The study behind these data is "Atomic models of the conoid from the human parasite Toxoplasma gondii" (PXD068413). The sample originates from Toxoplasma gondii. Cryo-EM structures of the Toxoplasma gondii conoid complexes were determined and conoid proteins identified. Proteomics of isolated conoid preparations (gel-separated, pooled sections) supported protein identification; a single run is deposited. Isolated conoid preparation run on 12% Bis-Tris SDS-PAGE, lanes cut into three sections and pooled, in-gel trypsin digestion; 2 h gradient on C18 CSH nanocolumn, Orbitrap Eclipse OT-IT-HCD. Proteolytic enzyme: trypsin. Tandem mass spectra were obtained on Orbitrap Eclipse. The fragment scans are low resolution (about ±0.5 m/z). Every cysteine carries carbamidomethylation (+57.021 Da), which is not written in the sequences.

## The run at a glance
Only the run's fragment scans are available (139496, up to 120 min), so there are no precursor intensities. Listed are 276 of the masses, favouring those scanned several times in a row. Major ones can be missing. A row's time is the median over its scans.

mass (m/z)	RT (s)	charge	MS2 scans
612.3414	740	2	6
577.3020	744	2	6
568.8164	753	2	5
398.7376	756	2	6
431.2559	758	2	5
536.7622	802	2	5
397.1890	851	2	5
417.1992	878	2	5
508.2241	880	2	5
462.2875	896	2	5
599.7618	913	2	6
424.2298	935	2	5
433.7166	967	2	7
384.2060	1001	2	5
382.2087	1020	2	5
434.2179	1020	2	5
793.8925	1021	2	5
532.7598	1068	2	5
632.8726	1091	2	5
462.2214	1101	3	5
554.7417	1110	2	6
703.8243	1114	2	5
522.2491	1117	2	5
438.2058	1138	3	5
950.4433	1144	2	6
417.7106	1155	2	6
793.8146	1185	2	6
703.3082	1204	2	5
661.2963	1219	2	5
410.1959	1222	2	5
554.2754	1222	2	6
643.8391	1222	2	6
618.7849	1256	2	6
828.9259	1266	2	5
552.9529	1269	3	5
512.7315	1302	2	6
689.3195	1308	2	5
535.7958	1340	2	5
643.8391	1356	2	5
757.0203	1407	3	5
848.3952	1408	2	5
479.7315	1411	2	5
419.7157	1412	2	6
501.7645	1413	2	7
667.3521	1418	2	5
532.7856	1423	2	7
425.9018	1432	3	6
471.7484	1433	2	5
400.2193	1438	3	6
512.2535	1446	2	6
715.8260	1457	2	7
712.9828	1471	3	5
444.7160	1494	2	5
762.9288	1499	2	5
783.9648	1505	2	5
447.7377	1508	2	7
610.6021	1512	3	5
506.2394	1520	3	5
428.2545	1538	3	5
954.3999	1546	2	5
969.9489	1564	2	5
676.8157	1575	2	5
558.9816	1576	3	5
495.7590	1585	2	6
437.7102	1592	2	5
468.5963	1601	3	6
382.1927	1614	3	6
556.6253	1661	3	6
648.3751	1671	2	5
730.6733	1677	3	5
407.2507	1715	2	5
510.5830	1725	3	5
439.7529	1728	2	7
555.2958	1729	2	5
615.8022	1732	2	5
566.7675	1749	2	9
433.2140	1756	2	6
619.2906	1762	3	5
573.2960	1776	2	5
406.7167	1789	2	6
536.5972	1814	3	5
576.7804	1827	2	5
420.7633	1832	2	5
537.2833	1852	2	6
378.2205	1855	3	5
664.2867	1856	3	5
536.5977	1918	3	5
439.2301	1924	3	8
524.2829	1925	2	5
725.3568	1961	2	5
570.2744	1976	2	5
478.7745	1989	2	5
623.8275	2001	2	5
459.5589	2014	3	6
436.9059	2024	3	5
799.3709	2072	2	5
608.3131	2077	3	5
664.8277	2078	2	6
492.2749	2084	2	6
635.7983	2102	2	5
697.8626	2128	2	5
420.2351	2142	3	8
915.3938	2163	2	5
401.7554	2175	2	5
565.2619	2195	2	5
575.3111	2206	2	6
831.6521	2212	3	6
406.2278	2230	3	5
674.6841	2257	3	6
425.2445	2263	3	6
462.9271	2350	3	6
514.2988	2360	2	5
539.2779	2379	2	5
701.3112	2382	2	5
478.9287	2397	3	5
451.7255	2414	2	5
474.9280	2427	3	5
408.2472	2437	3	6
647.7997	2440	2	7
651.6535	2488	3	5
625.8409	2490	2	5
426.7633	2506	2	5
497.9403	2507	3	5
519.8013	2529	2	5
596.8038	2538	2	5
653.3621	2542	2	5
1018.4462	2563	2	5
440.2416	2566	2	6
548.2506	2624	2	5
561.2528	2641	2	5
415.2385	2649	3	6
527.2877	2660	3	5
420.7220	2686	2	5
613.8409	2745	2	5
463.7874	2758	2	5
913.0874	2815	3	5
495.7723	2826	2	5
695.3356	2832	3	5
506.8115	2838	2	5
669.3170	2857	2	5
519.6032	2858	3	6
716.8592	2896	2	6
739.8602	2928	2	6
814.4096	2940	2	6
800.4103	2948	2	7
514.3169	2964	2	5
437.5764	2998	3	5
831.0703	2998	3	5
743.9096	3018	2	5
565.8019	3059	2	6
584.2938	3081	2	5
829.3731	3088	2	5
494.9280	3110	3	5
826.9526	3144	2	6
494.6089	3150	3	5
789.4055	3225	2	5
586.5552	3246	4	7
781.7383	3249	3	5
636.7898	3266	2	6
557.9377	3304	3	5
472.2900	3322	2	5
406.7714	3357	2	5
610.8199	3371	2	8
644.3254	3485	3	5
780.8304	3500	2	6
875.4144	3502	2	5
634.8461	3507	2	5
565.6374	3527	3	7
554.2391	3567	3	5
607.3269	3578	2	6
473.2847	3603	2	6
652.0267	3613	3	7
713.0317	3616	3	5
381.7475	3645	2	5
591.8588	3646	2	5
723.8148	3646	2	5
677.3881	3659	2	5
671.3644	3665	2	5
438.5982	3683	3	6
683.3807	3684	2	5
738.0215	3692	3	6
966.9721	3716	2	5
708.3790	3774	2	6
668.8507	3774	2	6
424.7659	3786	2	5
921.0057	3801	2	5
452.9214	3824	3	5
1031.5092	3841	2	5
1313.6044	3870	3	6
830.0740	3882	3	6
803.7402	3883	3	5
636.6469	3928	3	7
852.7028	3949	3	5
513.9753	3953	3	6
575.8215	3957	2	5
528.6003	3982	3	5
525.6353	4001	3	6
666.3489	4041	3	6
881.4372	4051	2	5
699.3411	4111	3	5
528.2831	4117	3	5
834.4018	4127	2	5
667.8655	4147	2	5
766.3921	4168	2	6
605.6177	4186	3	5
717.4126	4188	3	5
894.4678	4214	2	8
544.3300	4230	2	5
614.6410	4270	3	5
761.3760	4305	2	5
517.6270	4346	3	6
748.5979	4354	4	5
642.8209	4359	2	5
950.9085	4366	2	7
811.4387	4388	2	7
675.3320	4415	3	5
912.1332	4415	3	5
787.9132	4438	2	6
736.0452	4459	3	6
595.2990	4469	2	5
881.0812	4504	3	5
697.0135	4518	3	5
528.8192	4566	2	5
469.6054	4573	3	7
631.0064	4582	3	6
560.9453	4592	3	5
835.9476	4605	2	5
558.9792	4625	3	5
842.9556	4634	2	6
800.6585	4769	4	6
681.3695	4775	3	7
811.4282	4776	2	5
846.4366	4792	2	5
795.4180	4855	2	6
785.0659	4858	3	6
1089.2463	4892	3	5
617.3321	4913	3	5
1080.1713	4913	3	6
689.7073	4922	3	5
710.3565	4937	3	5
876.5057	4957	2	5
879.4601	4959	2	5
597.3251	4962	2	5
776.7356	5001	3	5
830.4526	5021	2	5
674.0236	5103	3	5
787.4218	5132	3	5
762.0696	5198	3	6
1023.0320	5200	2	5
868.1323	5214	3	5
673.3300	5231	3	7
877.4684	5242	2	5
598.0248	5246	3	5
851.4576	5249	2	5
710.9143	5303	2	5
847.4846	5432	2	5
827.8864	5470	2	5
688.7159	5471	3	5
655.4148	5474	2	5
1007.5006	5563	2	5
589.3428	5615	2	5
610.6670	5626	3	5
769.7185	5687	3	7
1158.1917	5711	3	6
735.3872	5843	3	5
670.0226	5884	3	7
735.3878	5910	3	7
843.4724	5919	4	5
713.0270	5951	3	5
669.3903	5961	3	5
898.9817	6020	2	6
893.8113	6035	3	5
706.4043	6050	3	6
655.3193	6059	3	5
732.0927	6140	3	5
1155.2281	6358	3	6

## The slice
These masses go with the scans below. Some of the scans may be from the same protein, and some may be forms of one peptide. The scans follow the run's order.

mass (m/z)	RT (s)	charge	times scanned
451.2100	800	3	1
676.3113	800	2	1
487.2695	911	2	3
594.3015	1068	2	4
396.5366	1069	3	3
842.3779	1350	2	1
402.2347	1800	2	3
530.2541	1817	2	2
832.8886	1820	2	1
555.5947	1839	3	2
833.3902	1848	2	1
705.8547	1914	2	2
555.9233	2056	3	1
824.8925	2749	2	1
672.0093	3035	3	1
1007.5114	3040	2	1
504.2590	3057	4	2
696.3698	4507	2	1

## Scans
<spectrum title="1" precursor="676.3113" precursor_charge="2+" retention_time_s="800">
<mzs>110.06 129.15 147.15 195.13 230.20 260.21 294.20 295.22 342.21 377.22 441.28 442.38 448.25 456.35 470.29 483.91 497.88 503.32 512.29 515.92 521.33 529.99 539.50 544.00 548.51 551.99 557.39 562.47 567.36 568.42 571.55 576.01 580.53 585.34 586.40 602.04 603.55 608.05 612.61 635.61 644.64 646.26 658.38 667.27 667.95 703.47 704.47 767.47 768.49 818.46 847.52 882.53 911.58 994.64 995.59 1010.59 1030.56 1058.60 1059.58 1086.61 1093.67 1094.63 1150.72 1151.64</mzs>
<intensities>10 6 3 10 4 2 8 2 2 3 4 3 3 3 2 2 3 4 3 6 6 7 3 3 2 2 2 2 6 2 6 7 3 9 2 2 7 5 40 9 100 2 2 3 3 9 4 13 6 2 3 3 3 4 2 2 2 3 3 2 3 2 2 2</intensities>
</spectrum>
Fragment matches:
ion	m/z
y1 +K	147.15
y2 +M[Oxidation]	294.20
y3 +F	441.28
y4 +A	512.29
y7 +PSA	767.47
y8 +D	882.53
y9 +K	1010.59
b2 +HG	195.13
b3 +M[Oxidation]	342.21
b4 +K	470.29
b5 +D	585.34
b9	911.58
b10 +F	1058.60
y1-H2O	129.15
b5-H2O	567.36
a5	557.39
b5 isotope	586.40
y7 isotope	768.49
b10 isotope	1059.58
Candidate: HGM[Oxidation]KDPSAAFM[Oxidation]K, 0.99

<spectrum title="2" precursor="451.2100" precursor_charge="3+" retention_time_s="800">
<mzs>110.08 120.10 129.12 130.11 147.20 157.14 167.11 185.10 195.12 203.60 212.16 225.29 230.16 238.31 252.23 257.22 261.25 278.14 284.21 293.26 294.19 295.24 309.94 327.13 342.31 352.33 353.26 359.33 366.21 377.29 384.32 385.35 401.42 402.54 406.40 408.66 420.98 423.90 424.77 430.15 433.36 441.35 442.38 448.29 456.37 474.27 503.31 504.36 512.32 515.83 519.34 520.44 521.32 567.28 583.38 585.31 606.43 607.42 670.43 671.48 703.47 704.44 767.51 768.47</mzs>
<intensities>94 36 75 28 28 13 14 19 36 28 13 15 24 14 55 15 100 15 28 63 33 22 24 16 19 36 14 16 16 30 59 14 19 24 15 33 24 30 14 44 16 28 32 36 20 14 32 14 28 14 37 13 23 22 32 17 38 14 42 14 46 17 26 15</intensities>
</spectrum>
Same neutral mass as scan 1, in a different charge state and at about the same time. The peaks in common include scan 1's b2, b5, y1, y2, y3, y4 and y7.
Fragment matches:
ion	m/z
y1 +K	147.20
y2 +M[Oxidation]	294.19
y3 +F	441.35
y4 +A	512.32
y5 +A	583.38
y6 +S	670.43
y7 +P	767.51
y7^2	384.32
b2 +HG	195.12
b5 +M[Oxidation]KD	585.31
b5^2	293.26
b8^2 +PSA	420.98
b9^2 +A	456.37
y1-H2O	129.12
b5-H2O	567.28
a2	167.11
imm(H)	110.08
imm(F)	120.10
y6 isotope	671.48
y7 isotope	768.47
Candidate: HGM[Oxidation]KDPSAAFM[Oxidation]K, 0.99

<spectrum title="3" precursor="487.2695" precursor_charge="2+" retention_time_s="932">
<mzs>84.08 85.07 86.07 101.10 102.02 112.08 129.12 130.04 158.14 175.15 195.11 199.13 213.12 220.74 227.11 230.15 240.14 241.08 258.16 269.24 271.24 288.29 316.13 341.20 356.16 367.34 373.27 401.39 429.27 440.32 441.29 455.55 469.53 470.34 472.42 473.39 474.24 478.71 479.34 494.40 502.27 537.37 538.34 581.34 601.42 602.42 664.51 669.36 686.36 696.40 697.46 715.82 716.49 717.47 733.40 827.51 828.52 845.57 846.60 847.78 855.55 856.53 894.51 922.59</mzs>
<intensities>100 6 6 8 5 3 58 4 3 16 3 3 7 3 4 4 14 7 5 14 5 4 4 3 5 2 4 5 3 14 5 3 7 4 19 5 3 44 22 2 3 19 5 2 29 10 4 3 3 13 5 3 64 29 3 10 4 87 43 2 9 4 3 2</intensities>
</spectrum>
Fragment matches:
ion	m/z
y1 +R	175.15
y2 +L	288.29
y3 +L	401.39
y4 +A	472.42
y5 +E	601.42
y6 +D	716.49
y7 +E	845.57
b2 +KE	258.16
b3 +D	373.27
b4 +E	502.27
b6 +AL	686.36
y1-NH3	158.14
y2-NH3	271.24
y7-H2O	827.51
b2-H2O	240.14
b3-NH3	356.16
b6-NH3	669.36
a1	101.10
a2	230.15
p-H2O^2	478.71
y4 isotope	473.39
y5 isotope	602.42
y6 isotope	717.47
y7 isotope	846.60
Candidate: KEDEALLR, 0.99

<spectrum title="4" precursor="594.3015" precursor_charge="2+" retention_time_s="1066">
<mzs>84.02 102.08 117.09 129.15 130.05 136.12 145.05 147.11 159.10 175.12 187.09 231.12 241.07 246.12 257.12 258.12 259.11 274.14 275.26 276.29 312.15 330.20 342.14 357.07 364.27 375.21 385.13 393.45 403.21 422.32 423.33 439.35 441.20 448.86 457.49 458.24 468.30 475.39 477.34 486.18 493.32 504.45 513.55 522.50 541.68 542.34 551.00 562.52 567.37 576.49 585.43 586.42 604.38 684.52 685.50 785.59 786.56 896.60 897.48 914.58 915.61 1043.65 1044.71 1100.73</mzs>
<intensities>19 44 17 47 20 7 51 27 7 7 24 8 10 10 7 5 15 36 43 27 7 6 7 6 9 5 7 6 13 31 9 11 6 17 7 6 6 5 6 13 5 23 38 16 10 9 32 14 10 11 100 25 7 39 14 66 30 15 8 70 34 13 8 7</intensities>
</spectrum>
Fragment matches:
ion	m/z
y1 +K	147.11
y2 +K	275.26
y3 +F	422.32
y5 +VY	684.52
y6 +T	785.59
y6^2	393.45
y7 +E	914.58
y8 +E	1043.65
y8^2	522.50
y9 +G	1100.73
y9^2	551.00
b2 +SG	145.05
b3 +E	274.14
b4 +E	403.21
y1-H2O	129.15
y4-H2O	567.37
y7-H2O	896.60
y7-H2O^2	448.86
b4-H2O	385.13
b5-H2O	486.18
a2	117.09
a3	246.12
a4	375.21
imm(Y)	136.12
y3 isotope	423.33
y5 isotope	685.50
y6 isotope	786.56
y7 isotope	915.61
y8 isotope	1044.71
Candidate: SGEETVYFKK, 0.99

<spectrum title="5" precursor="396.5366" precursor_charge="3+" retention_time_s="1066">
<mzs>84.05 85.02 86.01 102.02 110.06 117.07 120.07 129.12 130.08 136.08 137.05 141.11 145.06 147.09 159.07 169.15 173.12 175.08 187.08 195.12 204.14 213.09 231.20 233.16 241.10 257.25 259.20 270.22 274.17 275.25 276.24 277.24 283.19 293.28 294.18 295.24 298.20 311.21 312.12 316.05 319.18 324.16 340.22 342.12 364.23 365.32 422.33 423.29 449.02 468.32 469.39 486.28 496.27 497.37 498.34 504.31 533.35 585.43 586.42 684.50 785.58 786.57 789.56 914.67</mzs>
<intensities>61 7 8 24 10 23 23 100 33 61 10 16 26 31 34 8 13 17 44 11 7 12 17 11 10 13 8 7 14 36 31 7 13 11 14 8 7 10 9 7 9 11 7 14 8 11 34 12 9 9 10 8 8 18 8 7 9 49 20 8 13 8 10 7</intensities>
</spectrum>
Same neutral mass as scan 4, in a different charge state and at about the same time. Recurring here: scan 4's b2, b3, y1, y2, y3, y5, y6 and y7.
Fragment matches:
ion	m/z
y1 +K	147.09
y2 +K	275.25
y3 +F	422.33
y4 +Y	585.43
y5 +V	684.50
y6 +T	785.58
y7 +E	914.67
b2 +SG	145.06
b3 +E	274.17
b5 +ET	504.31
y1-H2O	129.12
y2-H2O	257.25
b5-H2O	486.28
a2	117.07
b6-H2O^2 or y4^2	293.28
imm(F)	120.07
imm(Y)	136.08
y3 isotope	423.29
y4 isotope	586.42
Candidate: SGEETVYFKK, 0.99

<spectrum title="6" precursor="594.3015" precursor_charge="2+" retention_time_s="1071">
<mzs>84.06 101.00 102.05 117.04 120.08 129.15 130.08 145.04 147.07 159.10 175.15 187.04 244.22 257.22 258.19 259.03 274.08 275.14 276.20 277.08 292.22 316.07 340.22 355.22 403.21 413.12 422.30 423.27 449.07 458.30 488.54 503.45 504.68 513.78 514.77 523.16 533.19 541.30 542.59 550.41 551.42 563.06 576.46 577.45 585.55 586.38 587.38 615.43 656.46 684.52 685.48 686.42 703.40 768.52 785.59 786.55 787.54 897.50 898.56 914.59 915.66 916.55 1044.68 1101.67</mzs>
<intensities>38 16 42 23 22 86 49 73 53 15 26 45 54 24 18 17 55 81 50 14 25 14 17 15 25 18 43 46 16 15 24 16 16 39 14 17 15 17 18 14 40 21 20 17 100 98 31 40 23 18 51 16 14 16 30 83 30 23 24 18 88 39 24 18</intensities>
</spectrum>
The same precursor as scan 4 and at about the same time. Recurring here: that scan's b2, b3, b4, y1, y2, y3, y5 and y7.
Fragment matches:
ion	m/z
y1 +K	147.07
y2 +K	275.14
y3 +F	422.30
y5 +VY	684.52
y7 +ET	914.59
b2 +SG	145.04
b3 +E	274.08
b4 +E	403.21
y1-H2O	129.15
y2-H2O	257.22
y7-NH3	897.50
a2	117.04
p-H2O^2	585.55
imm(F)	120.08
Candidate: SGEETVYFKK, 0.99

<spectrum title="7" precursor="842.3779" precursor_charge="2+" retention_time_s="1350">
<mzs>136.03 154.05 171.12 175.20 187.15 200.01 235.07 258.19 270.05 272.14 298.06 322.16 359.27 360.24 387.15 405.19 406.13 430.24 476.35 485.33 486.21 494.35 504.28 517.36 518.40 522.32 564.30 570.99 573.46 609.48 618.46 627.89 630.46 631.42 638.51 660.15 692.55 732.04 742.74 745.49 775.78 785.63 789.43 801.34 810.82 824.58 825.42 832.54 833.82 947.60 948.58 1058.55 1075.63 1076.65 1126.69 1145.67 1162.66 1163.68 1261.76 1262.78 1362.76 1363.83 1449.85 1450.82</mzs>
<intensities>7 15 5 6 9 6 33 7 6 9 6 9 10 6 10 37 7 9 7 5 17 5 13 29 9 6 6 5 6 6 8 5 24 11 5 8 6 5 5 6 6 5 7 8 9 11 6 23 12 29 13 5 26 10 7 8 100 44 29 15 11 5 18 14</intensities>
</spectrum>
Fragment matches:
ion	m/z
y1 +R	175.20
y2 +P	272.14
y3 +S	359.27
y4 +A	430.24
y5 +S	517.36
y6 +I	630.46
y7 +D	745.49
y8 +S	832.54
y9 +D	947.60
y10 +Q	1075.63
y11 +S	1162.66
y12 +V	1261.76
y13 +T	1362.76
y14 +S	1449.85
b2 +SM[Oxidation]	235.07
b3 +S	322.16
b5 +TV	522.32
b6 +S	609.48
y10-NH3	1058.55
y11-NH3	1145.67
b4-H2O	405.19
b5-H2O	504.28
a5	494.35
p-H2O^2	833.82
b4-H2O isotope	406.13
y5 isotope	518.40
y9 isotope	948.58
y10 isotope	1076.65
y11 isotope	1163.68
y12 isotope	1262.78
y13 isotope	1363.83
y14 isotope	1450.82
Candidate: SM[Oxidation]STVSQDSDISASPR, 0.99

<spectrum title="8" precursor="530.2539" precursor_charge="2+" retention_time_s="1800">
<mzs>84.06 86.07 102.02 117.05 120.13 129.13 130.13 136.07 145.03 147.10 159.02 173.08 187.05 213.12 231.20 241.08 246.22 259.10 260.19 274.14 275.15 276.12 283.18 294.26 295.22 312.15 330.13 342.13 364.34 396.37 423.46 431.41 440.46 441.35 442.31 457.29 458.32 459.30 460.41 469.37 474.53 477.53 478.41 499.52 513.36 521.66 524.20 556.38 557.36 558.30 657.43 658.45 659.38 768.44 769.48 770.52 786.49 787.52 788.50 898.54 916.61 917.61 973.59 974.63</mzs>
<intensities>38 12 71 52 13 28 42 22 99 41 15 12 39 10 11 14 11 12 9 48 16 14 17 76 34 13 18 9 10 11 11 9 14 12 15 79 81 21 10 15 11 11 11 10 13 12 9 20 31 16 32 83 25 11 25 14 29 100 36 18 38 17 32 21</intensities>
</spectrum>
Relative to scan 5, the neutral mass is about 128.09 Da lighter. Recurring here: that scan's b2, b3 and y1. Shifted by that mass: scan 5's y3 to 294.26 (y2 here), y4 to 457.29 (y3 here), y5 to 556.38 (y4 here), y6 to 657.43 (y5 here), y7 to 786.49 (y6 here).
Fragment matches:
ion	m/z
y1 +K	147.10
y2 +F	294.26
y3 +Y	457.29
y4 +V	556.38
y5 +T	657.43
y6 +E	786.49
y7^2 +E	458.32
b2 +SG	145.03
b3 +E	274.14
y1-H2O	129.13
y1-NH3	130.13
y6-H2O	768.44
a2	117.05
a3	246.22
imm(F)	120.13
imm(Y)	136.07
Candidate: SGEETVYFK, 0.99

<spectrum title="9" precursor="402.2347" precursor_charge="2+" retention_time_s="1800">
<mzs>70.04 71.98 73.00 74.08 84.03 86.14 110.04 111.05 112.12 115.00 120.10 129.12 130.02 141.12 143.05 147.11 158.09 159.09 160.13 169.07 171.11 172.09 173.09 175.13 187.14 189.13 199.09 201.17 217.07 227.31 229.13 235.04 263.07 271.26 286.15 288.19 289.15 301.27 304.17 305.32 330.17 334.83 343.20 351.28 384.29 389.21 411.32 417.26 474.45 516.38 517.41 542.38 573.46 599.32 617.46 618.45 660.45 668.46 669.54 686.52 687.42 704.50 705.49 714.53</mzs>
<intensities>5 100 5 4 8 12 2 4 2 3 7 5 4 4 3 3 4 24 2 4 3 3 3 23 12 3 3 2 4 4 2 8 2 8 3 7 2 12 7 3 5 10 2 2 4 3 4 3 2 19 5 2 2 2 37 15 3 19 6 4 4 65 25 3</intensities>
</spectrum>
Fragment matches:
ion	m/z
y1 +R	175.13
y4 +DLL	516.38
y5 +T	617.46
y6 +S	704.50
b2 +VS	187.14
y1-NH3	158.09
y2-NH3	271.26
y3-NH3	384.29
y6-H2O	686.52
b2-H2O	169.07
a2	159.09
imm(L/I)	86.14
y4 isotope	517.41
y5 isotope	618.45
y6 isotope	705.49
Candidate: VSTDLLR, 0.85

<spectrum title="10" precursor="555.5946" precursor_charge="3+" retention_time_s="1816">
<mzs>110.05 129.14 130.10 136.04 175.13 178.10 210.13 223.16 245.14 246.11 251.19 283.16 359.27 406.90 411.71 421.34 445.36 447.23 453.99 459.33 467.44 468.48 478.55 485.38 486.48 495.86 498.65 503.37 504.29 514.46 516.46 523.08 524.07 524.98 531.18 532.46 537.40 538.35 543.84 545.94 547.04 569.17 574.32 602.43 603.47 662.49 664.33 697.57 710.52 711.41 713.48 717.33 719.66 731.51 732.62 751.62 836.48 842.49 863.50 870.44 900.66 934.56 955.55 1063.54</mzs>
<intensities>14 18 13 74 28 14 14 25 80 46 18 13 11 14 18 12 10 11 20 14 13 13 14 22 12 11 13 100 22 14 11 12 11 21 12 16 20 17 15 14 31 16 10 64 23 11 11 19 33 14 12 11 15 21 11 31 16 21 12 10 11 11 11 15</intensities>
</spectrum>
Fragment matches:
ion	m/z
y1 +R	175.13
y3 +IA	359.27
y5 +GS	503.37
y6 +V	602.43
y7 +E	731.51
y14^2	751.62
b2 +YS	251.19
b7	863.50
b8 +A	934.56
b13^2	710.52
y5-H2O	485.38
b4-H2O	447.23
a2	223.16
a5	574.32
y10^2 or b9^2	532.46
y10 or b9	1063.54
imm(H)	110.05
imm(Y)	136.04
y5 isotope	504.29
y6 isotope	603.47
y7 isotope	732.62
Candidate: YSVDHM[Oxidation]NAEVGSIAR, 0.99

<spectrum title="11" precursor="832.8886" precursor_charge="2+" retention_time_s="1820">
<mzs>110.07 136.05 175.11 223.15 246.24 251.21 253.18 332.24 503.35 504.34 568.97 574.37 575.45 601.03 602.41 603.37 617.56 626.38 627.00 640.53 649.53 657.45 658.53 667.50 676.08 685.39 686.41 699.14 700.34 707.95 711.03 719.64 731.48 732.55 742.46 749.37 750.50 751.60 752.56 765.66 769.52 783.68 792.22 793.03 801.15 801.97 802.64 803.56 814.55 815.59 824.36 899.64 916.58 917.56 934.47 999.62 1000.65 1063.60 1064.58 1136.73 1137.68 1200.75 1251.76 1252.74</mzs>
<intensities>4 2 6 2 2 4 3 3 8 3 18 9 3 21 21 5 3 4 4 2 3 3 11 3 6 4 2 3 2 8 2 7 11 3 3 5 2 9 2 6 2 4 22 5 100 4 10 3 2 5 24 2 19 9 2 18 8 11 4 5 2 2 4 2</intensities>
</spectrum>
Same neutral mass as scan 10, in a different charge state and at about the same time. Shared peaks include scan 10's b2, b8, y1, y5, y7 and y14^2.
Fragment matches:
ion	m/z
y1 +R	175.11
y2 +A	246.24
y5 +GSI	503.35
y7 +EV	731.48
y8 +A	802.64
y9 +N	916.58
y10 +M[Oxidation]	1063.60
y11 +H	1200.75
y11^2	601.03
y12^2 +D	658.53
y13^2 +V	707.95
y14^2 +S	751.60
b2 +YS	251.21
b6	749.37
b8 +NA	934.47
b3-H2O	332.24
a2	223.15
a5	574.37
y6 or b5	602.41
imm(H)	110.07
y5 isotope	504.34
y7 isotope	732.55
b6 isotope	750.50
y8 isotope	803.56
y9 isotope	917.56
y10 isotope	1064.58
Candidate: YSVDHM[Oxidation]NAEVGSIAR, 0.99

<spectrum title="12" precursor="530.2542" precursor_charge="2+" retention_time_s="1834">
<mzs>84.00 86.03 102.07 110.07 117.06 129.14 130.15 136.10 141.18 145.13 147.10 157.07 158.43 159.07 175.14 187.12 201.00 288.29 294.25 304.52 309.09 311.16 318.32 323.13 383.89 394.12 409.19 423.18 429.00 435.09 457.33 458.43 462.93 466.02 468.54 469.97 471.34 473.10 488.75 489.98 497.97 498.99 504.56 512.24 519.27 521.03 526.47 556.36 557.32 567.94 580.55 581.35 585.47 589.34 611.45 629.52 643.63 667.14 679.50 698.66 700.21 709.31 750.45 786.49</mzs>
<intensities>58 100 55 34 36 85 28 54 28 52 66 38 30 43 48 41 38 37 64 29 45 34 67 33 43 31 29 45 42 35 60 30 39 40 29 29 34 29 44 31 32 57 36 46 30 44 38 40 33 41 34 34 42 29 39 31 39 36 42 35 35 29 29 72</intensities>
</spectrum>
The same precursor as scan 8. Recurring here: scan 8's b2, y1, y2, y3, y4 and y6.
Fragment matches:
ion	m/z
y1 +K	147.10
y2 +F	294.25
y3 +Y	457.33
y4 +V	556.36
y6 +ET	786.49
b2 +SG	145.13
y1-H2O	129.14
a2	117.06
imm(Y)	136.10
Candidate: SGEETVYFK, 0.99

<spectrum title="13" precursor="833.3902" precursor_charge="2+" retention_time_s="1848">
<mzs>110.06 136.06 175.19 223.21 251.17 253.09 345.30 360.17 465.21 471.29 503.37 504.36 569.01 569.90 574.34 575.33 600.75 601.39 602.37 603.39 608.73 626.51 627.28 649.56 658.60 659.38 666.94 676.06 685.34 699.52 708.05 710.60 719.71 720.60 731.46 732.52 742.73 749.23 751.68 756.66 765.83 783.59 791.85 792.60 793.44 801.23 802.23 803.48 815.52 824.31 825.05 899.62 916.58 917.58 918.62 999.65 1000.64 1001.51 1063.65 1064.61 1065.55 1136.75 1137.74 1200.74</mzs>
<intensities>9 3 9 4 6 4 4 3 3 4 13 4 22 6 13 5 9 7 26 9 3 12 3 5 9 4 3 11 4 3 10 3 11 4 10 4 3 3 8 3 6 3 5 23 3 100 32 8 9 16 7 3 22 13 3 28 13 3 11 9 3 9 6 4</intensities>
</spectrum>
Fragment matches:
ion	m/z
y1 +R	175.19
y5	503.37
y7 +EV	731.46
y9 +NA	916.58
y10 +M[Oxidation]	1063.65
y11 +H	1200.74
y11^2	600.75
y12^2 +D	658.60
y13^2 +V	708.05
y14^2 +S	751.68
b2 +YS	251.17
b4 +VD	465.21
b6 +HM[Oxidation]	749.23
y9-NH3	899.62
a2	223.21
a5	574.34
b5 or y6	602.37
imm(H)	110.06
y5 isotope	504.36
y7 isotope	732.52
y9 isotope	917.58
y10 isotope	1064.61
Candidate: YSVDHM[Oxidation]NAEVGSIAR selected as M+1, 0.99

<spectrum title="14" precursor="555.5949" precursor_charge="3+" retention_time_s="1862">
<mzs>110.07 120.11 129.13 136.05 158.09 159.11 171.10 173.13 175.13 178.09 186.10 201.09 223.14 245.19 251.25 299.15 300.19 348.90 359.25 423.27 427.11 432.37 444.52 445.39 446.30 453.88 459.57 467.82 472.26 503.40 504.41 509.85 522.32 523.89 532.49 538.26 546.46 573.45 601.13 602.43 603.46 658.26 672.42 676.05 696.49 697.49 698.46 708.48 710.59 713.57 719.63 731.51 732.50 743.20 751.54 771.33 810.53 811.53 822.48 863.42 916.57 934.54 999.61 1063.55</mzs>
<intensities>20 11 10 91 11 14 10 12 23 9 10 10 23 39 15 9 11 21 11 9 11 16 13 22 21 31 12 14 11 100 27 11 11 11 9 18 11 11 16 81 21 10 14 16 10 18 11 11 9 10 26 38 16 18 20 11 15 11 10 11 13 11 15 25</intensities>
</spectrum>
The same neutral mass as scan 11, in a different charge state. The peaks in common include that scan's b2, b8, y1, y5, y7, y9, y11^2 and y14^2.
Fragment matches:
ion	m/z
y1 +R	175.13
y3 +IA	359.25
y5 +GS	503.40
y6 +V	602.43
y7 +E	731.51
y9 +NA	916.57
y11^2 +HM[Oxidation]	601.13
y14^2 +SVD	751.54
b2 +YS	251.25
b7	863.42
b7^2	432.37
b8 +A	934.54
b8^2	467.82
b13^2	710.59
b7-H2O^2	423.27
a2	223.14
y10^2 or b9^2	532.49
y10 or b9	1063.55
imm(H)	110.07
imm(Y)	136.05
y5 isotope	504.41
y6 isotope	603.46
y7 isotope	732.50
Candidate: YSVDHM[Oxidation]NAEVGSIAR, 0.99

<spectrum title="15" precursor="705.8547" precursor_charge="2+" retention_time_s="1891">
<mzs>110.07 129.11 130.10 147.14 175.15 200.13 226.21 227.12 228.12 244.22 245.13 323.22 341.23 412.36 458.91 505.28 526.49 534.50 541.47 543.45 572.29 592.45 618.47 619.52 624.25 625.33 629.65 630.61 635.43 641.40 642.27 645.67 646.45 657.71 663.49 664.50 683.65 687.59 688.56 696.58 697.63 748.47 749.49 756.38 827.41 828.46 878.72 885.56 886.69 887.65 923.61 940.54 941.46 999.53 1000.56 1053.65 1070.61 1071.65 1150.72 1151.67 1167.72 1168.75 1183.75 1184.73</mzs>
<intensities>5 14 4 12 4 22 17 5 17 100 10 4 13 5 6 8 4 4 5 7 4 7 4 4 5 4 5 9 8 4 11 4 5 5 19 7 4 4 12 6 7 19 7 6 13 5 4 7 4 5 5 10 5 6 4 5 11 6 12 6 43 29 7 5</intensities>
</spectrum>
Fragment matches:
ion	m/z
y1 +K	147.14
y2 +P	244.22
y6	748.47
y7 +H	885.56
y8 +N	999.53
y9 +A	1070.61
y10 +L	1183.75
y10^2	592.45
b2 +NL	228.12
b4 +LA	412.36
b5 +N	526.49
b6 +H	663.49
b10	1167.72
y1-H2O	129.11
y2-H2O	226.21
y4-NH3	505.28
y9-NH3	1053.65
b3-H2O	323.22
b6-NH3	646.45
b10-NH3	1150.72
a2	200.13
a6	635.43
b3 or y3-H2O	341.23
imm(H)	110.07
b6 isotope	664.50
y6 isotope	749.49
y7 isotope	886.69
y8 isotope	1000.56
y9 isotope	1071.65
b10-NH3 isotope	1151.67
b10 isotope	1168.75
y10 isotope	1184.73
Candidate: NLLANHPEYDPK, 0.99

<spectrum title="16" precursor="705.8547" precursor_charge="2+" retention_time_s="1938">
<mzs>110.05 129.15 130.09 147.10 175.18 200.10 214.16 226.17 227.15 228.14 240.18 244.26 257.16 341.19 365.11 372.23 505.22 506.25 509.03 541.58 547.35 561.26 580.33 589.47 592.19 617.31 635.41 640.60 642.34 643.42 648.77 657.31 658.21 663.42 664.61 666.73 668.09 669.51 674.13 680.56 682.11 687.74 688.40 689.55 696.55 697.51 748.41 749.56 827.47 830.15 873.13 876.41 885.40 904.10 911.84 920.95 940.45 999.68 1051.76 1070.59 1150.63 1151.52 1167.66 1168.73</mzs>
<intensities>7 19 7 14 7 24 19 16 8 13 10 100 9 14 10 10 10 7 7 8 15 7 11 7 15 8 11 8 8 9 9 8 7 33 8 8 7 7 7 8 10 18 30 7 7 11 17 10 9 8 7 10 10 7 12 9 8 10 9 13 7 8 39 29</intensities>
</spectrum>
The same precursor as scan 15. The peaks in common include scan 15's b6, b10, y1, y2, y6, y7, y8 and y9.
Fragment matches:
ion	m/z
y1 +K	147.10
y2 +P	244.26
y6	748.41
y7 +H	885.40
y8 +N	999.68
y9 +A	1070.59
b2 +NL	228.14
b3 +L	341.19
b6 +ANH	663.42
b10	1167.66
y1-H2O	129.15
y2-H2O	226.17
y4-NH3	505.22
b10-NH3	1150.63
a2	200.10
imm(H)	110.05
b6 isotope	664.61
y6 isotope	749.56
b10 isotope	1168.73
Candidate: NLLANHPEYDPK, 0.99

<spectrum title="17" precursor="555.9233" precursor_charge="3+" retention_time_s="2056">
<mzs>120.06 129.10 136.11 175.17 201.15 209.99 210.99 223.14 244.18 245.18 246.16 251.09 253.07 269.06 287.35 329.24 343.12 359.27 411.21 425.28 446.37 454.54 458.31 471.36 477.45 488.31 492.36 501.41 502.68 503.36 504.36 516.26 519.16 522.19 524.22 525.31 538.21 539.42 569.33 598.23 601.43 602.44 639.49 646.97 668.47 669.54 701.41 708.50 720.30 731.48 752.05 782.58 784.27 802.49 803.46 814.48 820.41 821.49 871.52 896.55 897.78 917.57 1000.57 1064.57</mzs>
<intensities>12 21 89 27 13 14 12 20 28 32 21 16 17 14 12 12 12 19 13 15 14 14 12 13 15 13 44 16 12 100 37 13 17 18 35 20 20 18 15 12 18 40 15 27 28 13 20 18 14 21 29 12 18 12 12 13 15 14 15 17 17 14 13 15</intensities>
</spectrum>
Compared with scan 14, this peptide measures about 0.99 Da heavier. Shared peaks include that scan's b2, y1, y3, y5, y6, y7 and y11^2.
Fragment matches:
ion	m/z
y1 +R	175.17
y2 +A	246.16
y3 +I	359.27
y4 +S	446.37
y5 +G	503.36
y6 +V	602.44
y7 +E	731.48
y8 +A	802.49
y9 +N[Deamidated]	917.57
y10 +M[Oxidation]	1064.57
y11^2 +H	601.43
y13^2 +VD	708.50
y14^2 +S	752.05
b2 +YS	251.09
a2	223.14
imm(Y)	136.11
y5 isotope	504.36
Candidate: YSVDHM[Oxidation]N[Deamidated]AEVGSIAR, 0.95

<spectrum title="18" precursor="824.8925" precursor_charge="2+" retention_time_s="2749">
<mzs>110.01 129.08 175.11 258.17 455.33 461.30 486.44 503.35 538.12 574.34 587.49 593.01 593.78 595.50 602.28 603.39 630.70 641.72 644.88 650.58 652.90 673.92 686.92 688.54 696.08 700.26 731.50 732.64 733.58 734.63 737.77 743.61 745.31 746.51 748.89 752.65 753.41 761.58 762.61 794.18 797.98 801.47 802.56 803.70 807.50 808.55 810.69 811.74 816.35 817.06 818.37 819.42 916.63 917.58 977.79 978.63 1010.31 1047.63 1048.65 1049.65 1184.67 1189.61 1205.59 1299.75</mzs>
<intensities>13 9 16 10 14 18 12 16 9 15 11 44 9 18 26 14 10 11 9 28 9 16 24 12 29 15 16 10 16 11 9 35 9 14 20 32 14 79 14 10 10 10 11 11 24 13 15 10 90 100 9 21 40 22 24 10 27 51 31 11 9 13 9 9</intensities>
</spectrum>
Against scan 10, this peptide measures about 15.99 Da lighter. Shared peaks include scan 10's y1, y5 and y7. Shifted by that mass, divided by the ion's charge: that scan's y14^2 to 743.61.
Fragment matches:
ion	m/z
y1 +R	175.11
y5	503.35
y7 +EV	731.50
y8 +A	802.56
y9 +N	916.63
y10 +M	1047.63
y11 +H	1184.67
y11^2	593.01
y12 +D	1299.75
y12^2	650.58
y13^2 +V	700.26
y14^2 +S	743.61
b6	733.58
y5-NH3	486.44
a5	574.34
b5 or y6	602.28
p-H2O^2	816.35
imm(H)	110.01
y9 isotope	917.58
y10 isotope	1048.65
Candidate: YSVDHMNAEVGSIAR, 0.99

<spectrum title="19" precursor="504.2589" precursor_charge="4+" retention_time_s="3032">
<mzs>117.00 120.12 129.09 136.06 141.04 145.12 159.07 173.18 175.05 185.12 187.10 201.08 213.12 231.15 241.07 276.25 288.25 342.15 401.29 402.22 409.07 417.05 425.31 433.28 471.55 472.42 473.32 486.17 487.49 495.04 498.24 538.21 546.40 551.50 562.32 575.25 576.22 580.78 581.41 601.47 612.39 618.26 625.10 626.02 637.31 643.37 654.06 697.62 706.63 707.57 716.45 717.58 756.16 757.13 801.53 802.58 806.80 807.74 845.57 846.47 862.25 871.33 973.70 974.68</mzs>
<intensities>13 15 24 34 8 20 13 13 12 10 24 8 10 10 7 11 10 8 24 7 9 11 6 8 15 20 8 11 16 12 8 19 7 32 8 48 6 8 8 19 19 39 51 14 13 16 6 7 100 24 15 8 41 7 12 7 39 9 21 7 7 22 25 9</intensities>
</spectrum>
Against scan 4, this peptide measures about 826.42 Da heavier. Shared peaks include scan 4's b2. Moved by the same mass, divided by the ion's charge: scan 4's y1 to 973.70 (y8 here), y6^2 to 806.80 (y13^2 here).
Fragment matches:
ion	m/z
y1 +R	175.05
y2 +L	288.25
y3 +L	401.29
y4 +A	472.42
y5 +E	601.47
y6 +D	716.45
y7 +E	845.57
y8 +K	973.70
y8^2	487.49
y9^2 +K	551.50
y10^2 +F	625.10
y11^2 +Y	706.63
y12^2 +V	756.16
y13^2 +T	806.80
y13^3	538.21
y14^2 +E	871.33
y16^3 +GE	643.37
b2 +SG	145.12
y11-H2O^2	697.62
y14-H2O^2	862.25
b5-H2O	486.17
imm(F)	120.12
imm(Y)	136.06
y3 isotope	402.22
y4 isotope	473.32
y6 isotope	717.58
y7 isotope	846.47
y8 isotope	974.68
Candidate: SGEETVYFKKEDEALLR, 0.99

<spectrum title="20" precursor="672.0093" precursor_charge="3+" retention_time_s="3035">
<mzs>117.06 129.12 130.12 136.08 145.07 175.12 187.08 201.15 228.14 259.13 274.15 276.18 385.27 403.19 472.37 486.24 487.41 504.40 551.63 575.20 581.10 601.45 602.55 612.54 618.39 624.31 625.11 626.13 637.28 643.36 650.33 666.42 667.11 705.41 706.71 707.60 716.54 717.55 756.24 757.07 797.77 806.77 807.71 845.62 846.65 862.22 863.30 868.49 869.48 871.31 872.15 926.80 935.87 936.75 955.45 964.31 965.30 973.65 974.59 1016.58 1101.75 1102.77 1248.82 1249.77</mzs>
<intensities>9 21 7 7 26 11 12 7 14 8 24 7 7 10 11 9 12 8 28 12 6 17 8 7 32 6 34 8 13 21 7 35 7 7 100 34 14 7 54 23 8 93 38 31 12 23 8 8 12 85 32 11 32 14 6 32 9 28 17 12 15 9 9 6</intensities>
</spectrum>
Same neutral mass as scan 19, at another charge and at about the same time. Recurring here: scan 19's y8^2, y9^2, y10^2, y11^2, y12^2, y13^2, y14^2 and y16^3.
Fragment matches:
ion	m/z
y1 +R	175.12
y3^2 +LL	201.15
y4 +A	472.37
y5 +E	601.45
y6 +D	716.54
y7 +E	845.62
y8 +K	973.65
y8^2	487.41
y9 +K	1101.75
y9^2	551.63
y10 +F	1248.82
y10^2	625.11
y11^2 +Y	706.71
y12^2 +V	756.24
y13^2 +T	806.77
y14^2 +E	871.31
y14^3	581.10
y15^2 +E	935.87
y15^3	624.31
y16^2 +G	964.31
y16^3	643.36
b2 +SG	145.07
b3 +E	274.15
b4 +E	403.19
y14-H2O^2	862.22
y15-H2O^2	926.80
b4-H2O	385.27
b5-H2O	486.24
a2	117.06
b5 or y12^3	504.40
p-H2O^3	666.42
imm(Y)	136.08
y5 isotope	602.55
y6 isotope	717.55
y7 isotope	846.65
y8 isotope	974.59
y9 isotope	1102.77
y10 isotope	1249.77
Candidate: SGEETVYFKKEDEALLR, 0.99

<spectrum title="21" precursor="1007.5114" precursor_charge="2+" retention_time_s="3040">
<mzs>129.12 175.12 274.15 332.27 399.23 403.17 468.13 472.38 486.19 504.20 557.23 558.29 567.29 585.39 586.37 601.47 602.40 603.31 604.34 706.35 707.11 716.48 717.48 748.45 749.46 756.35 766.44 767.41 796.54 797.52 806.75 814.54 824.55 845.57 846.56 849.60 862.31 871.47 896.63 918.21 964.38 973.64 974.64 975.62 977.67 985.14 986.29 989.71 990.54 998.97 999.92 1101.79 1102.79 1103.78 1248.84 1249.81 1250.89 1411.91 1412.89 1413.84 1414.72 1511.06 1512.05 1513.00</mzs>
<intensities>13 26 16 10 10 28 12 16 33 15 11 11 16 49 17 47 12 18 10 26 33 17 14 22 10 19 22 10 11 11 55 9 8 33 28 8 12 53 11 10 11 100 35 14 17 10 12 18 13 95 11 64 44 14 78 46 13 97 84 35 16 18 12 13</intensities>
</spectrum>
The same neutral mass as scan 19, at another charge and at about the same time. Recurring here: scan 19's y1, y4, y5, y6, y7, y8 and y13^2.
Fragment matches:
ion	m/z
y1 +R	175.12
y4 +ALL	472.38
y5 +E	601.47
y6 +D	716.48
y7 +E	845.57
y8 +K	973.64
y9 +K	1101.79
y10 +F	1248.84
y11 +Y	1411.91
y12 +V	1511.06
y13^2 +T	806.75
y16^2 +GEE	964.38
b3 +SGE	274.15
b4 +E	403.17
b5 +T	504.20
b6 +V	603.31
b7 +Y	766.44
b5-H2O	486.19
b7-H2O	748.45
b6-H2O or b10^2	585.39
p-H2O^2	998.97
y5 isotope	602.40
b7-H2O isotope	749.46
b7 isotope	767.41
y8 isotope	974.64
y9 isotope	1102.79
y10 isotope	1249.81
y11 isotope	1412.89
y12 isotope	1512.05
Candidate: SGEETVYFKKEDEALLR, 0.99

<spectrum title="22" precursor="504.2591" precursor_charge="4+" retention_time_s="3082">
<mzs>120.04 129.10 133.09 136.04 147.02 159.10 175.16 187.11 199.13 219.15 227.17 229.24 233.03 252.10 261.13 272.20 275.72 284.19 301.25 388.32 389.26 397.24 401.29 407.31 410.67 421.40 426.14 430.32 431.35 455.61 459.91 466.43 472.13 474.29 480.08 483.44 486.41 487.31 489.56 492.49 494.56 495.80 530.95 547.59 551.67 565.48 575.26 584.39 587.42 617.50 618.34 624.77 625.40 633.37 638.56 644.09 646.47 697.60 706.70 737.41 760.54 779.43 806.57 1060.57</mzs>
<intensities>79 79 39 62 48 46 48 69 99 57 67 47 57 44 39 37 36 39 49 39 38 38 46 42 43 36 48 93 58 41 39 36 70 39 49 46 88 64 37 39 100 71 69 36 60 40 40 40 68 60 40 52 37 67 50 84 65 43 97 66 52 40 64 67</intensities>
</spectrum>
Same precursor as scan 19. Recurring here: scan 19's y1, y3, y9^2, y10^2, y11^2 and y13^2.
Fragment matches:
ion	m/z
y1 +R	175.16
y3 +LL	401.29
y9^2	551.67
y10^2 +F	624.77
y11^2 +Y	706.70
y13^2 +TV	806.57
y4 or b12^3	472.13
imm(F)	120.04
imm(Y)	136.04
Candidate: SGEETVYFKKEDEALLR, 0.99

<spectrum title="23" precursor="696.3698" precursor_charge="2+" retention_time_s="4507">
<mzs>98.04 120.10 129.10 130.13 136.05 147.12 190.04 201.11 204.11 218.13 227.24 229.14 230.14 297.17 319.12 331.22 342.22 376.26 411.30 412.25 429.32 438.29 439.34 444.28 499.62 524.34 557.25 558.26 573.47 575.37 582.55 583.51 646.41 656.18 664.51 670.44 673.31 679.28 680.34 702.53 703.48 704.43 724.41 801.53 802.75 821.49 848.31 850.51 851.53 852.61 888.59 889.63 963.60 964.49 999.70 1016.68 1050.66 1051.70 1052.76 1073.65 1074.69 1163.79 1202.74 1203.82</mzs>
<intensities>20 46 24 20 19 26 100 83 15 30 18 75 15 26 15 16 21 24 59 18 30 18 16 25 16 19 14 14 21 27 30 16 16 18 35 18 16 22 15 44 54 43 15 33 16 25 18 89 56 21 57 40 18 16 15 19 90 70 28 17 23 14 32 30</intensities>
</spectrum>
Fragment matches:
ion	m/z
y1 +K	147.12
y2 +A	218.13
y4 +GY	438.29
y5 +H	575.37
y6 +A	646.41
y7 +G	703.48
y8 +F	850.51
y9 +I	963.60
y10 +S	1050.66
y11 +I	1163.79
y11^2	582.55
b2 +DL	229.14
b3 +I	342.22
b4 +S	429.32
y1-H2O	129.10
y5-H2O	557.25
b4-H2O	411.30
b5-H2O	524.34
a2	201.11
imm(F)	120.10
imm(Y)	136.05
b4-H2O isotope	412.25
y8 isotope	851.53
y10 isotope	1051.70
Candidate: DLISIFGAHGYAK, 0.99

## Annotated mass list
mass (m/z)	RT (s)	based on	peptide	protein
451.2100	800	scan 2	HGM[Oxidation]KDPSAAFM[Oxidation]K	Uncharacterized protein (A0A125YJP3)
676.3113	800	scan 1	HGM[Oxidation]KDPSAAFM[Oxidation]K	Uncharacterized protein (A0A125YJP3)
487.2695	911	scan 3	KEDEALLR	Uncharacterized protein (A0A125YJP3)
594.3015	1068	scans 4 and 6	SGEETVYFKK	Uncharacterized protein (A0A125YJP3)
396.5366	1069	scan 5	SGEETVYFKK	Uncharacterized protein (A0A125YJP3)
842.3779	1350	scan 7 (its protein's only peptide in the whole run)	SM[Oxidation]STVSQDSDISASPR	Transmembrane protein (S8GDN9) (rests on one peptide)
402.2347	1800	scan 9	VSTDLLR	-
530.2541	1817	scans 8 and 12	SGEETVYFK	Uncharacterized protein (A0A125YJP3)
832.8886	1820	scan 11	YSVDHM[Oxidation]NAEVGSIAR	Uncharacterized protein (A0A125YJP3)
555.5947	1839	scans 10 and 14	YSVDHM[Oxidation]NAEVGSIAR	Uncharacterized protein (A0A125YJP3)
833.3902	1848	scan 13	YSVDHM[Oxidation]NAEVGSIAR selected as M+1	Uncharacterized protein (A0A125YJP3)
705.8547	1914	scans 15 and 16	NLLANHPEYDPK	Uncharacterized protein (A0A125YJP3)
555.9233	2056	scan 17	YSVDHM[Oxidation]N[Deamidated]AEVGSIAR	Uncharacterized protein (A0A125YJP3)
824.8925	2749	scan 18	YSVDHMNAEVGSIAR	Uncharacterized protein (A0A125YJP3)
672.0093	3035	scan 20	SGEETVYFKKEDEALLR	Uncharacterized protein (A0A125YJP3)
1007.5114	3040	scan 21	SGEETVYFKKEDEALLR	Uncharacterized protein (A0A125YJP3)
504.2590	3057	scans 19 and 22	SGEETVYFKKEDEALLR	Uncharacterized protein (A0A125YJP3)
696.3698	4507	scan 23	DLISIFGAHGYAK	Uncharacterized protein (A0A125YJP3)

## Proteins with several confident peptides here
- Scans 1, 2, 3, 4, 5, 6, 8, 10, 11, 12, 13, 14, 15, 16, 17, 18, 19, 20, 21, 22 and 23: 8 peptides of Uncharacterized protein (TGME49_215350, A0A125YJP3). These scans cover residues 66-109 and 118-142 of its 145 residues.